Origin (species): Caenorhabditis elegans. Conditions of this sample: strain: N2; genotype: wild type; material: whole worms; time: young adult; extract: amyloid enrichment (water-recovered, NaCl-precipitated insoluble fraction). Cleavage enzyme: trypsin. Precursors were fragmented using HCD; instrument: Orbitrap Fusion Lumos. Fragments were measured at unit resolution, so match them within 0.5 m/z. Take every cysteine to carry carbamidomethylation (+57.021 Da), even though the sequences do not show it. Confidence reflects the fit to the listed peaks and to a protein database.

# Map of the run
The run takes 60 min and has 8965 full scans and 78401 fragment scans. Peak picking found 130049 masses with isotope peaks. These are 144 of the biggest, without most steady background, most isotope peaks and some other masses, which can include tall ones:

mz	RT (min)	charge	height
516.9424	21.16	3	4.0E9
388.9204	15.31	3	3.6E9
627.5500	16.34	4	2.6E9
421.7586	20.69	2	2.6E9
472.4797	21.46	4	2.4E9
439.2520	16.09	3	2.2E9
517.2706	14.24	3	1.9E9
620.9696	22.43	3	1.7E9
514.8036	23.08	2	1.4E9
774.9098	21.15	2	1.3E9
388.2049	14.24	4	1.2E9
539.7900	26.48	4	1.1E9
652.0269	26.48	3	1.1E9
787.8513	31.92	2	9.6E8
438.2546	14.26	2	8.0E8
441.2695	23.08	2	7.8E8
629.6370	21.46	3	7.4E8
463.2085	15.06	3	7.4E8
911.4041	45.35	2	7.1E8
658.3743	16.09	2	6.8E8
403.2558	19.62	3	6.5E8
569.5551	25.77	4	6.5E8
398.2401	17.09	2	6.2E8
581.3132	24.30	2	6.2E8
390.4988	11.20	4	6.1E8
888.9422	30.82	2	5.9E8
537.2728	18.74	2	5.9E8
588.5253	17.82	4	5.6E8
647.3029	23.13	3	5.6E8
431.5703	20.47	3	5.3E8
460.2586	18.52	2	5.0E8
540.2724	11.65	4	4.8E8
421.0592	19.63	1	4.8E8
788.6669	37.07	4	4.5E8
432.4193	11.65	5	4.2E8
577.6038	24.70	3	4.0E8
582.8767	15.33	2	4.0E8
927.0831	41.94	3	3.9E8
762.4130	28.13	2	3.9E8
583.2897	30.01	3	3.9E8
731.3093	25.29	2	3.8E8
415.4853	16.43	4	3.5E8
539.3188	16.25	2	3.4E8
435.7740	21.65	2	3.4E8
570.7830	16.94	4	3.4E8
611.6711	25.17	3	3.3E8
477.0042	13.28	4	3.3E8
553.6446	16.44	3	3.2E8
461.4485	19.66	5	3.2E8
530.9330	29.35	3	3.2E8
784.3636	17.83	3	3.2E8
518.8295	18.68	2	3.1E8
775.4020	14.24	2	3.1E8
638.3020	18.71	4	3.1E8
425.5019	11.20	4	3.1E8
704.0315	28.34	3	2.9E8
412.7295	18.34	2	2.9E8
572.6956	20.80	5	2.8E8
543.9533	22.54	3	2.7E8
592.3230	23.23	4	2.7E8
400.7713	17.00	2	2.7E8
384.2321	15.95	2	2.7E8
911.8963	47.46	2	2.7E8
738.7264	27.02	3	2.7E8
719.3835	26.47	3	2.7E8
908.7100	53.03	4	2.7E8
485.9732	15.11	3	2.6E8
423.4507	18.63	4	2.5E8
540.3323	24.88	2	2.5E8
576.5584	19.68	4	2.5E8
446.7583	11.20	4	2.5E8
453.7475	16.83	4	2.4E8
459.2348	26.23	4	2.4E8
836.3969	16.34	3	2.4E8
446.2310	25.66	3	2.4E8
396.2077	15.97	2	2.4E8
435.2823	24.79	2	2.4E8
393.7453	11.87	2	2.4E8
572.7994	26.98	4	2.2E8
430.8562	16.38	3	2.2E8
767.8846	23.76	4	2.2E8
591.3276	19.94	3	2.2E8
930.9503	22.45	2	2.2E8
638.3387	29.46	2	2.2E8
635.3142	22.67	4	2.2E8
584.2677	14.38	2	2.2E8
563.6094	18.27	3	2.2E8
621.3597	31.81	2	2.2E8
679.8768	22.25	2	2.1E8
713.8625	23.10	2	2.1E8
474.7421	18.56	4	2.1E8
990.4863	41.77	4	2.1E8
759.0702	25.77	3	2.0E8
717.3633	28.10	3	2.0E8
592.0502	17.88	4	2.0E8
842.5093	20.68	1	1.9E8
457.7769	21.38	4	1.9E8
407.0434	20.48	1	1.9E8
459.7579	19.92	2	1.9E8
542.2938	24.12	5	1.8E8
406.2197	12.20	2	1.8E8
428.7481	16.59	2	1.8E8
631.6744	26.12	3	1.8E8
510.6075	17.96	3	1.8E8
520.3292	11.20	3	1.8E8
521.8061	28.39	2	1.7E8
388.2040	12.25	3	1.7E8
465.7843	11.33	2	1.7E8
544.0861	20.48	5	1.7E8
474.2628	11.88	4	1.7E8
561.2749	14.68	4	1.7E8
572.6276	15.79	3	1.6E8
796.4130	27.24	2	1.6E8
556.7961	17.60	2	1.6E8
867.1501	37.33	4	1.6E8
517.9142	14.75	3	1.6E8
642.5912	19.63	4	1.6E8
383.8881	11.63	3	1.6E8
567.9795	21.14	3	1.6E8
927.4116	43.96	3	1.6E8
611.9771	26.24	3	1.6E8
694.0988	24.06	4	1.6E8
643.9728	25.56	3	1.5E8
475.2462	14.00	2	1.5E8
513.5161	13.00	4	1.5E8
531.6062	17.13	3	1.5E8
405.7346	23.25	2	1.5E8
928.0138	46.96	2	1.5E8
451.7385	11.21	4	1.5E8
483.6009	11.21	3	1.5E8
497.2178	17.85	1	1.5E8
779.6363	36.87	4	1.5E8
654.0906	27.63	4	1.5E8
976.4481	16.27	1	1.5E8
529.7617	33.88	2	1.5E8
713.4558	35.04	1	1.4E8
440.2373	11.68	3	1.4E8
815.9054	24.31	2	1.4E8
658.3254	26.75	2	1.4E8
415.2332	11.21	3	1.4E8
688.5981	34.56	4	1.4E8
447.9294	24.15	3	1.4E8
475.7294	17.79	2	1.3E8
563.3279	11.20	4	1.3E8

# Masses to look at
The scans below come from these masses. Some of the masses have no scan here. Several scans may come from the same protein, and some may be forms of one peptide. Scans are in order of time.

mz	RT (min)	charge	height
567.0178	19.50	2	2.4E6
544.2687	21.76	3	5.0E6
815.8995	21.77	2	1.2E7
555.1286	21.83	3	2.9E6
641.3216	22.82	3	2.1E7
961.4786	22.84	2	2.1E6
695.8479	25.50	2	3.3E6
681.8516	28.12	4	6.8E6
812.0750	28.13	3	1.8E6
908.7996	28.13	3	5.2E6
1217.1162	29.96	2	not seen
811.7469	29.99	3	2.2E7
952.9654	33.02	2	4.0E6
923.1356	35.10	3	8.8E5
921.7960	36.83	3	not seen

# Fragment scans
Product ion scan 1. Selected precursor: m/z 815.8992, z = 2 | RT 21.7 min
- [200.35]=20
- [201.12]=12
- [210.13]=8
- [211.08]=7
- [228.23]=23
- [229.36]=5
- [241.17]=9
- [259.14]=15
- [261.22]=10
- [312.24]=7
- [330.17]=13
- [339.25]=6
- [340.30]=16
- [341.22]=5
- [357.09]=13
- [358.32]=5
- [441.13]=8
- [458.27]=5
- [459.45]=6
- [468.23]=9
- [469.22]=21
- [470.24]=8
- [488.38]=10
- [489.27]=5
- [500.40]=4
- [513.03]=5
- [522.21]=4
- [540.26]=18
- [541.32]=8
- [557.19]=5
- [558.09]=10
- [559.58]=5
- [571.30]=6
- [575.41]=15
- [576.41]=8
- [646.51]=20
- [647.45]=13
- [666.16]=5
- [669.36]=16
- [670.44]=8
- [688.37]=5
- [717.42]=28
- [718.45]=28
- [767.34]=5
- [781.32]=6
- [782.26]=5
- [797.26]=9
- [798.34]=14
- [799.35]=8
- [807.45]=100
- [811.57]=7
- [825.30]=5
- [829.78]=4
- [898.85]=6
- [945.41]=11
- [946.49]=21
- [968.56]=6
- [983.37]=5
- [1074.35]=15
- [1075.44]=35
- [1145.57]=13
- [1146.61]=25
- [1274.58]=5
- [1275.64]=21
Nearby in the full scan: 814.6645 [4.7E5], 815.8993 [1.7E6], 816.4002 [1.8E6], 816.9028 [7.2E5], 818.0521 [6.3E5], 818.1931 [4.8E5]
Peak assignments: y2+ 261.22 | y4+ 488.38 | y5+ 575.41 | y6+ 646.51 | y7+ 717.42 | y9+ 945.41 | y10+ 1074.35 | y11+ 1145.57 | y12+ 1274.58 | b2+ 228.23 | b3+ 357.09 | b5+ 557.19 | b2-H2O+ 210.13 | b3-H2O+ 339.25 | b3-NH3+ 340.30 | b4-H2O+ 468.23 | b4-NH3+ 469.22 | b5-NH3+ 540.26 | b6-NH3+ 669.36 | b7-H2O+ 797.26 | b9-NH3+ 968.56 | a2+ 200.35 | a4+ 458.27 | b7-NH3+ or y8-H2O+ 798.34 | b5-NH3+ 13C 541.32 | b6-NH3+ 13C 670.44
Shortlist:
#1 QVEEAEEVAASNLNK - 0.99

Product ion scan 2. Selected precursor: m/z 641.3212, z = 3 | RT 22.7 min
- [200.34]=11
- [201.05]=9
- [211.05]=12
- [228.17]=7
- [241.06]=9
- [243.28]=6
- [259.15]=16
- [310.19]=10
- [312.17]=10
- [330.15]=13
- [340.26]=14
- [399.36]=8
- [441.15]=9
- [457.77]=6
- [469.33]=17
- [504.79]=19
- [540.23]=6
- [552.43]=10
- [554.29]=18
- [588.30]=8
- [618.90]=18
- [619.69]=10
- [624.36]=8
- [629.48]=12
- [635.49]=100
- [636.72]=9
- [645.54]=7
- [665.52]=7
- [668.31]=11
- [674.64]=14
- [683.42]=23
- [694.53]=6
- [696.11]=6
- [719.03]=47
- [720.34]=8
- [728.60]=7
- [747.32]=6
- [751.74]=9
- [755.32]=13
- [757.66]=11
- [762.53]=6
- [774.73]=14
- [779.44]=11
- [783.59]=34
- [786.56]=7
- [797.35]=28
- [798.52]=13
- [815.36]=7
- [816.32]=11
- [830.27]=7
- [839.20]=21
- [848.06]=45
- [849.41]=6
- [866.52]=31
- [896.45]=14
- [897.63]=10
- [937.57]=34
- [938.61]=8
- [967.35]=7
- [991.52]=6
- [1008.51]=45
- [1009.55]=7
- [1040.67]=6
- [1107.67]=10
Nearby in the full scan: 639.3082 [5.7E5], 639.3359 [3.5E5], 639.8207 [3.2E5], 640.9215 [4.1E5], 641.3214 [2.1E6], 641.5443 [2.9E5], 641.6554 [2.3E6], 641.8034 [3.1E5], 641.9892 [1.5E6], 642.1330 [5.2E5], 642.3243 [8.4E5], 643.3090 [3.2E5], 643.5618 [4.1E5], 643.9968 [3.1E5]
Compared with scan 1, this peptide measures about 291.16 Da heavier. The peaks in common include that scan's b2+. Moved by the same mass: that scan's y2+ to 552.43 (y4+ here), y4+ to 779.44 (y6+ here), y5+ to 866.52 (y7+ here), y6+ to 937.57 (y8+ here), y7+ to 1008.51 (y9+ here).
Peak assignments: y2+ 310.19 | y4+ 552.43 | y5+ 665.52 | y6+ 779.44 | y7+ 866.52 | y8+ 937.57 | y9+ 1008.51 | y9++ 504.79 | y10+ 1107.67 | y10++ 554.29 | y11++ 618.90 | y12++ 683.42 | y13++ 719.03 | y14++ 783.59 | y15++ 848.06 | b2+ 228.17 | b7+ 815.36 | b8++ 457.77 | b12++ 629.48 | y6-NH3+ 762.53 | y7-NH3+ 849.41 | y9-NH3+ 991.52 | b2-NH3+ 211.05 | b3-NH3+ 340.26 | b5-NH3+ 540.23 | b6-H2O+ 668.31 | b7-H2O+ 797.35 | b8-H2O+ 896.45 | y8++ or b4-NH3+ 469.33 | p-H2O+++ 635.49 | b7-H2O+ 13C 798.52 | y8+ 13C 938.61 | y9+ 13C 1009.55
Shortlist:
#1 QVEEAEEVAASNLNKYK - 0.99

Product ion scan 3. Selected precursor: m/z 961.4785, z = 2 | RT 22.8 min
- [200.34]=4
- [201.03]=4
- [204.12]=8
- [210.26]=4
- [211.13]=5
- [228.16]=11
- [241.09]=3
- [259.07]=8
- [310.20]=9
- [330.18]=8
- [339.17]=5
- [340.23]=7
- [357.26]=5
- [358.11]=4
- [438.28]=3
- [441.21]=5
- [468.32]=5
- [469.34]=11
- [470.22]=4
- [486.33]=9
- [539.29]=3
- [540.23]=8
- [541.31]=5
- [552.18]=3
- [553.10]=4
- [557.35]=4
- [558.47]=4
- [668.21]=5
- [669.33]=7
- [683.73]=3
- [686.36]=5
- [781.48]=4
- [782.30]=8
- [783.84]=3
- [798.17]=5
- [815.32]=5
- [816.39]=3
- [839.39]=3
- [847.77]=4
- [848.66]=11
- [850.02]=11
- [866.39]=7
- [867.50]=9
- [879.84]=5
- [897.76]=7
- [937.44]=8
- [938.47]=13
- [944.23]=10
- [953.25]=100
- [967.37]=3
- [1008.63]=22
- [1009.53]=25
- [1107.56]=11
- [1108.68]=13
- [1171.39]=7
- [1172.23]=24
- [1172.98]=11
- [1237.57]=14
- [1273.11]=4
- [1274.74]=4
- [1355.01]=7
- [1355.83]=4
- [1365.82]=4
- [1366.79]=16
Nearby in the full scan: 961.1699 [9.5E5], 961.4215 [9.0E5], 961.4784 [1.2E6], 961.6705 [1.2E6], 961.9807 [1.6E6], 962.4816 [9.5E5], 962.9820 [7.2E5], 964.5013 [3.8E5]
Same neutral mass as scan 2, at another charge and at about the same time. Shared peaks include scan 2's b2+, b7+, y2+, y4+, y7+, y8+, y9+ and y10+.
Peak assignments: y2+ 310.20 | y3+ 438.28 | y4+ 552.18 | y7+ 866.39 | y8+ 937.44 | y9+ 1008.63 | y10+ 1107.56 | y12+ 1365.82 | b2+ 228.16 | b3+ 357.26 | b4+ 486.33 | b5+ 557.35 | b6+ 686.36 | b7+ 815.32 | b2-H2O+ 210.26 | b2-NH3+ 211.13 | b3-H2O+ 339.17 | b3-NH3+ 340.23 | b4-H2O+ 468.32 | b5-H2O+ 539.29 | b5-NH3+ 540.23 | b6-H2O+ 668.21 | b6-NH3+ 669.33 | b9-H2O+ 967.37 | a2+ 200.34 | b4-NH3+ or y8++ 469.34
Shortlist:
#1 QVEEAEEVAASNLNKYK - 0.99

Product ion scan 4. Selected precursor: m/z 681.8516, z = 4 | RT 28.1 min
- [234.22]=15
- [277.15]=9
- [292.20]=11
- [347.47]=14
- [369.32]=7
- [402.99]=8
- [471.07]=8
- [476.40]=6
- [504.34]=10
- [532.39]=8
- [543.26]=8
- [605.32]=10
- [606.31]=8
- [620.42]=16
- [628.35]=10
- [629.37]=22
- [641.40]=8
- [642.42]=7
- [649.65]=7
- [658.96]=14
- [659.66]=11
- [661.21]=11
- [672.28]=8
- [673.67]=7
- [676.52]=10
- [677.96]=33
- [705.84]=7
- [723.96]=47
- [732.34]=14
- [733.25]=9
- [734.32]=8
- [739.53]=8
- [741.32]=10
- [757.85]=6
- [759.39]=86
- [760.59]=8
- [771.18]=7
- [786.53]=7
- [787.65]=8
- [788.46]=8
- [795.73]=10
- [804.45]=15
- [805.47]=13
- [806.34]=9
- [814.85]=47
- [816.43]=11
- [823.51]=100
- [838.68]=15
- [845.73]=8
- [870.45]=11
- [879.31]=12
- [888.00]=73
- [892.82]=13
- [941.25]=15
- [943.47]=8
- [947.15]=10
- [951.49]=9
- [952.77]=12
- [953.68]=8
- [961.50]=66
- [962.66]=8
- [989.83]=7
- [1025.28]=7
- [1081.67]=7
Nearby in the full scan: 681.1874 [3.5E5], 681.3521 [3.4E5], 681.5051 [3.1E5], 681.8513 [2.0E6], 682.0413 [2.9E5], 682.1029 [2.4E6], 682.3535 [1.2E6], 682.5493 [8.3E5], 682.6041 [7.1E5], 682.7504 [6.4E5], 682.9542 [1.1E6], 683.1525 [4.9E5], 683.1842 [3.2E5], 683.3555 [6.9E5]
Peak assignments: y2+ 234.22 | y3+ 347.47 | y5+ 532.39 | y6+ 661.21 | y7+ 732.34 | y8+ 845.73 | y12++ 658.96 | y18++ 1025.28 | y20+++ 741.32 | b2+ 292.20 | b4+ 504.34 | b5+ 605.32 | b6+ 676.52 | b7+ 804.45 | b7++ 402.99 | b8+ 951.49 | y9-NH3+ 943.47 | b7-H2O+ 786.53 | b14-H2O++ 838.68
Shortlist:
#1 YKVLTAQFEQAEERADIAENALSK - 0.99

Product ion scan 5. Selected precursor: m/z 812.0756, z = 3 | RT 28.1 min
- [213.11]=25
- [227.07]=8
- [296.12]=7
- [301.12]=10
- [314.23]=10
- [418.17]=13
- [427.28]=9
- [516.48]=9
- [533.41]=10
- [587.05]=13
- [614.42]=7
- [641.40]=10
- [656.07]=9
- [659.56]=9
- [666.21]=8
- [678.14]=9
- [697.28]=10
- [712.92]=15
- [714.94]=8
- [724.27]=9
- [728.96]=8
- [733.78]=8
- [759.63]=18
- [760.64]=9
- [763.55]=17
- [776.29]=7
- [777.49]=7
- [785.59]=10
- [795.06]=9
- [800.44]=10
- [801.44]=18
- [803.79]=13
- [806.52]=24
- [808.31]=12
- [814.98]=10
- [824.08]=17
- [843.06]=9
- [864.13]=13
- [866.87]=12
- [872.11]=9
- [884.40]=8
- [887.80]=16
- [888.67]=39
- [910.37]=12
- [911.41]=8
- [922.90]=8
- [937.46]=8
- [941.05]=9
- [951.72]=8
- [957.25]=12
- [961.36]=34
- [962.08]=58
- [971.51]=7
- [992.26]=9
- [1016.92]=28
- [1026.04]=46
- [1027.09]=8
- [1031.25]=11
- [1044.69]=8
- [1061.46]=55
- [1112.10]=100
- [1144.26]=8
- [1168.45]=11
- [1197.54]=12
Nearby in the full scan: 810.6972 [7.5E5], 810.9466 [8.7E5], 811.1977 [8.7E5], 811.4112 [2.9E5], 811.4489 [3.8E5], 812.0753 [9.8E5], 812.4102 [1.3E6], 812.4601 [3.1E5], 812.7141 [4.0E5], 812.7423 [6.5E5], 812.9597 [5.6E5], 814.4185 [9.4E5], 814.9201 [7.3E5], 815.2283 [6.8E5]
Peak assignments: y4+ 418.17 | y5+ 533.41 | y12++ 659.56 | y13++ 724.27 | y14++ 759.63 | y16++ 887.80 | y17+++ 641.40 | y19++ 1061.46 | y21++ 1168.45 | b2+ 213.11 | b3+ 314.23 | b14++ 795.06 | b17++ 951.72 | b19++ 1044.69 | b3-H2O+ 296.12 | b9-NH3+ 971.51 | y9+ or y17++ 961.36
Shortlist:
#1 VLTAQFEQAEERADIAEN(deam)ALSK - 0.95

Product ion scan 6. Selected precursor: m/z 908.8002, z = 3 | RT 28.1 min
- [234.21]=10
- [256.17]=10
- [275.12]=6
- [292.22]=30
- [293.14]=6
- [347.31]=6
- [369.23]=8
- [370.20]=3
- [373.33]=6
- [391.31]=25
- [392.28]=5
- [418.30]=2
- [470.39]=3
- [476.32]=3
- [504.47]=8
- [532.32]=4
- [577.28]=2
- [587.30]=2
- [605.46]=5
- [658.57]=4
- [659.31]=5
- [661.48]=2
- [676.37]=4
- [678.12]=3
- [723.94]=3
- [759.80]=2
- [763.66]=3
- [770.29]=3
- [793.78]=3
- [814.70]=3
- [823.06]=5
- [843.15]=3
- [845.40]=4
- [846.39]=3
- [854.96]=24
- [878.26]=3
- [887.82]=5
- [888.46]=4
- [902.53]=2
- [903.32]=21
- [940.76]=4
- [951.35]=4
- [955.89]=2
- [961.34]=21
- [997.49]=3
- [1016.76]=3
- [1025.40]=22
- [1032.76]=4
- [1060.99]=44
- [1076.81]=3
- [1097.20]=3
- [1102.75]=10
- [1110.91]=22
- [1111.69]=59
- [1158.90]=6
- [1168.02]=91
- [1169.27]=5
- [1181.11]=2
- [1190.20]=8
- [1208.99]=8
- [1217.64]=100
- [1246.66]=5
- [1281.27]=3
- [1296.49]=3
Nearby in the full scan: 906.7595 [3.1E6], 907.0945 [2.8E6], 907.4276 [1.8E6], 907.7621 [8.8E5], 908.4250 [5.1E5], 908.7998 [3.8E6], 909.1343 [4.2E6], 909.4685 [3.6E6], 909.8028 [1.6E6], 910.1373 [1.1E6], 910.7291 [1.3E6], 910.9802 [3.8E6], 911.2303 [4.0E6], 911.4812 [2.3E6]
Same neutral mass as scan 4, at another charge and at about the same time. The peaks in common include scan 4's b2+, b4+, b5+, y2+, y3+, y5+, y6+ and y18++.
Peak assignments: y2+ 234.21 | y3+ 347.31 | y4+ 418.30 | y5+ 532.32 | y6+ 661.48 | y15++ 823.06 | y17++ 961.34 | y18++ 1025.40 | y19++ 1060.99 | y20++ 1110.91 | y21++ 1168.02 | b2+ 292.22 | b3+ 391.31 | b4+ 504.47 | b5+ 605.46 | b16++ 940.76 | b18++ 1032.76 | b19++ 1097.20 | b3-H2O+ 373.33 | b3+ 13C 392.28
Shortlist:
#1 YKVLTAQFEQAEERADIAENALSK - 0.99

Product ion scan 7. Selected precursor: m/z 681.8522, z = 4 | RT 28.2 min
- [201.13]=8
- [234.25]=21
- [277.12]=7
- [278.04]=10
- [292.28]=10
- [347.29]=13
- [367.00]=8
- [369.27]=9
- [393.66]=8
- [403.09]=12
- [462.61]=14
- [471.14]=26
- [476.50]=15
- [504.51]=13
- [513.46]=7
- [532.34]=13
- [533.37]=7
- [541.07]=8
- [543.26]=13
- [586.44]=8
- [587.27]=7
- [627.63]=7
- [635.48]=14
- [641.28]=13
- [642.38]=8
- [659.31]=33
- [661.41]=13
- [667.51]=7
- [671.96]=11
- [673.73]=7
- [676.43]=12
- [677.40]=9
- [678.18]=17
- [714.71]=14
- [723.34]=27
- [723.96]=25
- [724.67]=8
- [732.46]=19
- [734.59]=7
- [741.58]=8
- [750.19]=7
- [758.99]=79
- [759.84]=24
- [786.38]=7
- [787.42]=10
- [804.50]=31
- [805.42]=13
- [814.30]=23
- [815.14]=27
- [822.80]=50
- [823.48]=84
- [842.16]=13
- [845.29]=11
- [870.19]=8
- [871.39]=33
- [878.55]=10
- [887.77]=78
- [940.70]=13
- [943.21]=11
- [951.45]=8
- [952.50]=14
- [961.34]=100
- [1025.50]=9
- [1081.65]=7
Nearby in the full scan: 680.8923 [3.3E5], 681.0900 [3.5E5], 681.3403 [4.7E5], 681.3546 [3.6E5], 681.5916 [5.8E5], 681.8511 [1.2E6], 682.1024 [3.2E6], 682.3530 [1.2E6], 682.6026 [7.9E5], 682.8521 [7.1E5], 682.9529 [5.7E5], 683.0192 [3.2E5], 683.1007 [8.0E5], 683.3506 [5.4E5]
Same neutral mass as scan 6, in a different charge state and at about the same time. Recurring here: that scan's b4+, b16++, y2+, y3+, y5+, y6+, y15++ and y17++.
Peak assignments: y2+ 234.25 | y3+ 347.29 | y5+ 532.34 | y6+ 661.41 | y7+ 732.46 | y7++ 367.00 | y12++ 659.31 | y13++ 723.34 | y14++ 758.99 | y15++ 822.80 | y16++ 887.77 | y17++ 961.34 | y17+++ 641.28 | b2+ 292.28 | b4+ 504.51 | b6+ 676.43 | b7+ 804.50 | b7++ 403.09 | b8+ 951.45 | b8++ 476.50 | b9++ 541.07 | b16++ 940.70 | b7+ 13C 805.42
Shortlist:
#1 YKVLTAQFEQAEERADIAENALSK - 0.99

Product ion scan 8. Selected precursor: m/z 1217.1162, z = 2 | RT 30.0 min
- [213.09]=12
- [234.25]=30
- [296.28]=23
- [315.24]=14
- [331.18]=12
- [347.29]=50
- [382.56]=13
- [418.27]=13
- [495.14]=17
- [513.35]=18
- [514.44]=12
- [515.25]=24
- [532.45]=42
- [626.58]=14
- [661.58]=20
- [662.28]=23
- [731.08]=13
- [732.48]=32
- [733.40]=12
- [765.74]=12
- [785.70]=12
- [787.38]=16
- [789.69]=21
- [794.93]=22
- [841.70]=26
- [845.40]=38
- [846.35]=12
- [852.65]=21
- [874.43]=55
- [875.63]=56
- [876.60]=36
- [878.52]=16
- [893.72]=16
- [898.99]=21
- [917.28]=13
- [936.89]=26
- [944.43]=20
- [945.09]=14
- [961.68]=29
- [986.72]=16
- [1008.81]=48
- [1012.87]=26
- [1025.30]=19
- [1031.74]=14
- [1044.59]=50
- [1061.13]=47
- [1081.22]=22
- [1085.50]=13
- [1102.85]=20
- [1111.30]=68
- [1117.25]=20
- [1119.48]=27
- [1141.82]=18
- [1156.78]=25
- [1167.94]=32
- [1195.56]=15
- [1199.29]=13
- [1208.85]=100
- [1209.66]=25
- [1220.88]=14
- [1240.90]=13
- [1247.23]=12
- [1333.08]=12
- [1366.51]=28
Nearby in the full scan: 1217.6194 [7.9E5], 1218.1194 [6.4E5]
Relative to scan 5, the neutral mass is about 0.99 Da lighter. Recurring here: that scan's b2+, b14++ and y4+.
Peak assignments: y2+ 234.25 | y3+ 347.29 | y4+ 418.27 | y5+ 532.45 | y6+ 661.58 | y7+ 732.48 | y8+ 845.40 | y10+ 1031.74 | y18++ 1025.30 | y20++ 1111.30 | y21++ 1167.94 | b2+ 213.09 | b5+ 513.35 | b14++ 794.93 | b18++ 1008.81 | b3-H2O+ 296.28 | y7+ 13C 733.40 | y8+ 13C 846.35
Shortlist:
#1 VLTAQFEQAEERADIAENALSK - 0.99

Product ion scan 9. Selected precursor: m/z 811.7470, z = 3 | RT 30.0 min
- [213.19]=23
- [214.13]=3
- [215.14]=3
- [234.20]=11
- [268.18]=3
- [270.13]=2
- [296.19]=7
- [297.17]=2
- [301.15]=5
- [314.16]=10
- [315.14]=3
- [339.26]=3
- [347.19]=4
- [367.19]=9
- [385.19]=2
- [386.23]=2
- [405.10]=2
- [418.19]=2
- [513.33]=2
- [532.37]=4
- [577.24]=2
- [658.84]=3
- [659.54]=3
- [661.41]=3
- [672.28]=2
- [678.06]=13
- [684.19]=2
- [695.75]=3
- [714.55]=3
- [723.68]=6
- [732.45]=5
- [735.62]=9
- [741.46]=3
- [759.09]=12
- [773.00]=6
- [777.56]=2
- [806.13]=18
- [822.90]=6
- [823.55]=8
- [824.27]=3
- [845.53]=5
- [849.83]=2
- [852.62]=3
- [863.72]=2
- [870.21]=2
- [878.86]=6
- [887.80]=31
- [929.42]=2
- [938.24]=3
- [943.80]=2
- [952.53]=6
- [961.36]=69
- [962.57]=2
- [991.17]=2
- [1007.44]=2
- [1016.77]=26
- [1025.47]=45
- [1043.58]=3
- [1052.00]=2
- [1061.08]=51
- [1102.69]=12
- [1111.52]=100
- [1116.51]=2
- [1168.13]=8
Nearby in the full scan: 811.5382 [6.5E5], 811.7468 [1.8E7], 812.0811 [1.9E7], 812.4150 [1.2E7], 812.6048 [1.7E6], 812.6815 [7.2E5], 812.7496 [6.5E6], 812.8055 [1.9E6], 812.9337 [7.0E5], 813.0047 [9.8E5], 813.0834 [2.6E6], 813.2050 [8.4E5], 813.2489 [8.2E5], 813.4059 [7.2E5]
The same neutral mass as scan 8, at another charge and at about the same time. The peaks in common include scan 8's y2+, y3+, y5+, y6+, y7+, y8+, y18++ and y20++.
Peak assignments: y2+ 234.20 | y3+ 347.19 | y5+ 532.37 | y6+ 661.41 | y7+ 732.45 | y8+ 845.53 | y12++ 658.84 | y14++ 759.09 | y15++ 822.90 | y16++ 887.80 | y17++ 961.36 | y18++ 1025.47 | y20++ 1111.52 | b2+ 213.19 | b3+ 314.16 | b4+ 385.19 | b5+ 513.33 | y18-NH3++ 1016.77 | b3-H2O+ 296.19 | b4-H2O+ or y7++ 367.19 | y18-H2O+++ or y18-NH3+++ 678.06 | p-H2O+++ 806.13
Shortlist:
#1 VLTAQFEQAEERADIAENALSK - 0.99

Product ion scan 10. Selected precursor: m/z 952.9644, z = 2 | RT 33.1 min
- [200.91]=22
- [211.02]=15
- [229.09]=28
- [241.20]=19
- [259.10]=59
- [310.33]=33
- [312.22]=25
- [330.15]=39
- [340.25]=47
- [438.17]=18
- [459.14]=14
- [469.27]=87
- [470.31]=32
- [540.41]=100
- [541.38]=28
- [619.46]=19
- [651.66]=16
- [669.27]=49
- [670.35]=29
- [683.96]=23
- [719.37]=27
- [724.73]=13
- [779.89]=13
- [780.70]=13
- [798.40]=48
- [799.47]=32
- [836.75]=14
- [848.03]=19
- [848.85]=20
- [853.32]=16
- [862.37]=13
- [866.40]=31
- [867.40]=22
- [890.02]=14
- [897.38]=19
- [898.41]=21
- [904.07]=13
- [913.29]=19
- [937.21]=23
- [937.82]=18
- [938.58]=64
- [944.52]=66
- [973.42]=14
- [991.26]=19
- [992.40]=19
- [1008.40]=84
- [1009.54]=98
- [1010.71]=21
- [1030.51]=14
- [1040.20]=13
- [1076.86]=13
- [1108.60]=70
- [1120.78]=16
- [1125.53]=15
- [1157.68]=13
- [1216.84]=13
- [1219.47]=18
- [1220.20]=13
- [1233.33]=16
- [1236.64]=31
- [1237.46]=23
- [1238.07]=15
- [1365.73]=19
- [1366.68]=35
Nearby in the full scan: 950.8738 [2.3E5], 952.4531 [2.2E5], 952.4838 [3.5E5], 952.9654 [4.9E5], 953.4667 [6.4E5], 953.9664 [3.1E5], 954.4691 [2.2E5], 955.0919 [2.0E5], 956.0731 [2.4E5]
Compared with scan 2, this peptide measures about 17.03 Da lighter. Recurring here: scan 2's y2+, y7+, y9+ and y15++. Moved by the same mass: that scan's b2+ to 211.02, b7+ to 798.40.
Peak assignments: y2+ 310.33 | y3+ 438.17 | y7+ 866.40 | y9+ 1008.40 | y11+ 1236.64 | y12+ 1365.73 | y15++ 848.03 | b2+ 211.02 | b3+ 340.25 | b4+ 469.27 | b5+ 540.41 | b6+ 669.27 | b7+ 798.40 | b8+ 897.38 | b11-H2O+ 1108.60 | a3+ 312.22 | b4+ 13C 470.31 | b5+ 13C 541.38 | b7+ 13C 799.47 | y7+ 13C 867.40 | y11+ 13C 1237.46
Shortlist:
#1 (pyro)-QVEEAEEVAASNLNKYK - 0.99

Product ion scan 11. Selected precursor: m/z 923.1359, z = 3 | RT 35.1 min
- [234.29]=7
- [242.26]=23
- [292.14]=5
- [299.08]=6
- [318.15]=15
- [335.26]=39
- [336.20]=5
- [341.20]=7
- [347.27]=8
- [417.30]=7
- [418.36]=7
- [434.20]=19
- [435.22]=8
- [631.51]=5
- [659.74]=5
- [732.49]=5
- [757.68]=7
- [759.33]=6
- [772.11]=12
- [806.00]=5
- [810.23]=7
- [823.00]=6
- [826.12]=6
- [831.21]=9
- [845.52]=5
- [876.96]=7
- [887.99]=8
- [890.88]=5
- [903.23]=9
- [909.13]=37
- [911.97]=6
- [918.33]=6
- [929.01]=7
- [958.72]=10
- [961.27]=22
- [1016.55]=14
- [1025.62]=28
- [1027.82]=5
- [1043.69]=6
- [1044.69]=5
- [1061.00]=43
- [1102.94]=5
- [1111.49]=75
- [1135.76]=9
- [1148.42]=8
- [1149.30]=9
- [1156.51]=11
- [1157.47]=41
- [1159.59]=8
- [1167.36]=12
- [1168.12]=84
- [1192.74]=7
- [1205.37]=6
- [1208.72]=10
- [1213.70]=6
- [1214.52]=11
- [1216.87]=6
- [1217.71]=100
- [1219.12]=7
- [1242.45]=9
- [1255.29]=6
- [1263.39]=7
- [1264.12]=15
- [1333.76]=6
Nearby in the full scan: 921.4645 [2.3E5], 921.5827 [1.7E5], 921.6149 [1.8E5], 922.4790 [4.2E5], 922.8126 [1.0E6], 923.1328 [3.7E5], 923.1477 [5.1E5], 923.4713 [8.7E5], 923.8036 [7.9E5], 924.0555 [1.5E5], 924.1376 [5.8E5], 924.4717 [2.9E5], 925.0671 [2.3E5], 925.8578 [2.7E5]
Against scan 7, the neutral mass is about 43.01 Da heavier. Shared peaks include scan 7's y2+, y3+, y7+, y15++ and y17++. Moved by the same mass: that scan's b2+ to 335.26.
Peak assignments: y2+ 234.29 | y3+ 347.27 | y4+ 418.36 | y7+ 732.49 | y8+ 845.52 | y15++ 823.00 | y17++ 961.27 | y19++ 1061.00 | y20++ 1111.49 | b2+ 335.26 | b3+ 434.20 | b2-NH3+ 318.15 | b3-NH3+ 417.30 | b3+ 13C 435.22
Shortlist:
#1 YK(carb)VLTAQFEQAEERADIAENALSK - 0.90

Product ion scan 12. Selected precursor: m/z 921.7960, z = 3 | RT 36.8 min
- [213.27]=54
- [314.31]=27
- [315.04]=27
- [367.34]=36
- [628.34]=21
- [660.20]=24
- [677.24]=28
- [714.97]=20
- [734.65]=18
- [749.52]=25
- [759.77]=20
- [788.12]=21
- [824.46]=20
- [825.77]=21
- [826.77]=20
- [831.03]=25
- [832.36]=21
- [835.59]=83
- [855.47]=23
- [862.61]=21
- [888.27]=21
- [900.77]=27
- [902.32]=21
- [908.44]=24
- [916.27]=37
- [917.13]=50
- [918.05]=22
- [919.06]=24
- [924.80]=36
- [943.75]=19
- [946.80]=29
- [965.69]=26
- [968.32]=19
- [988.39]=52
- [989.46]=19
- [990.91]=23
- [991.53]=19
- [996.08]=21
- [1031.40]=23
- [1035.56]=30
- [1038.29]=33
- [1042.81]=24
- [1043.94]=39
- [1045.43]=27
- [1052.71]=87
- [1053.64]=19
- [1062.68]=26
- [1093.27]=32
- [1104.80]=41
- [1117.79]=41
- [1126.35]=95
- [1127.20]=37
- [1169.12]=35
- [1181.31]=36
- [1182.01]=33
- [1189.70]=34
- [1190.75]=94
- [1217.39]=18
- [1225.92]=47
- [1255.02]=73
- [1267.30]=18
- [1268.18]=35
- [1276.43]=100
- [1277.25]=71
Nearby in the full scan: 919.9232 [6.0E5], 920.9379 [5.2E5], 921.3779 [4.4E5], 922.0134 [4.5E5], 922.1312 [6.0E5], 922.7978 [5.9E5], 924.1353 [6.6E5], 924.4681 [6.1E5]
Against scan 9, this peptide measures about 330.15 Da heavier. Recurring here: that scan's b2+ and b3+. Moved by the same mass, divided by the ion's charge: that scan's y3+ to 677.24 (y5+ here), y5+ to 862.61 (y7+ here), y6+ to 991.53 (y8+ here), y7+ to 1062.68 (y9+ here), y16++ to 1052.71 (y18++ here).
Peak assignments: y5+ 677.24 | y7+ 862.61 | y8+ 991.53 | y9+ 1062.68 | y13++ 759.77 | y15++ 888.27 | y18++ 1052.71 | y19++ 1126.35 | y21++ 1225.92 | y22++ 1276.43 | b2+ 213.27 | b3+ 314.31 | b19++ 1043.94 | y9-NH3+ 1045.43 | y22-H2O++ 1267.30 | b6+ or y5-NH3+ 660.20 | b9+ or y17++ 988.39
Shortlist:
#1 VLTAQFEQAEERADIAENALSK(carb)MR - 0.85

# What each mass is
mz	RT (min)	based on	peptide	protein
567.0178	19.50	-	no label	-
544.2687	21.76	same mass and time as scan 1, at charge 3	QVEEAEEVAASNLNK	myo-3
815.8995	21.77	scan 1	QVEEAEEVAASNLNK	myo-3
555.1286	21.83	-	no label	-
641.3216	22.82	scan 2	QVEEAEEVAASNLNKYK	myo-3
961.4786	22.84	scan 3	QVEEAEEVAASNLNKYK	myo-3
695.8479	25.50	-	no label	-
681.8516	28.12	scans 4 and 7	YKVLTAQFEQAEERADIAENALSK	myo-3
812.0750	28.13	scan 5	VLTAQFEQAEERADIAEN(deam)ALSK	myo-3
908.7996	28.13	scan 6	YKVLTAQFEQAEERADIAENALSK	myo-3
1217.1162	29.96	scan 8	VLTAQFEQAEERADIAENALSK	myo-3
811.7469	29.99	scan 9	VLTAQFEQAEERADIAENALSK	myo-3
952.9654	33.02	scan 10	(pyro)-QVEEAEEVAASNLNKYK	myo-3
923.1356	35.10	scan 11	YK(carb)VLTAQFEQAEERADIAENALSK	myo-3
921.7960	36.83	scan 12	VLTAQFEQAEERADIAENALSK(carb)MR	myo-3

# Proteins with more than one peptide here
- Scans 1, 2, 3, 4, 5, 6, 7, 8, 9, 10, 11 and 12: 5 peptides of Myosin-3 (myo-3, P12844). These scans cover residues 1894-1934 of its 1969 residues.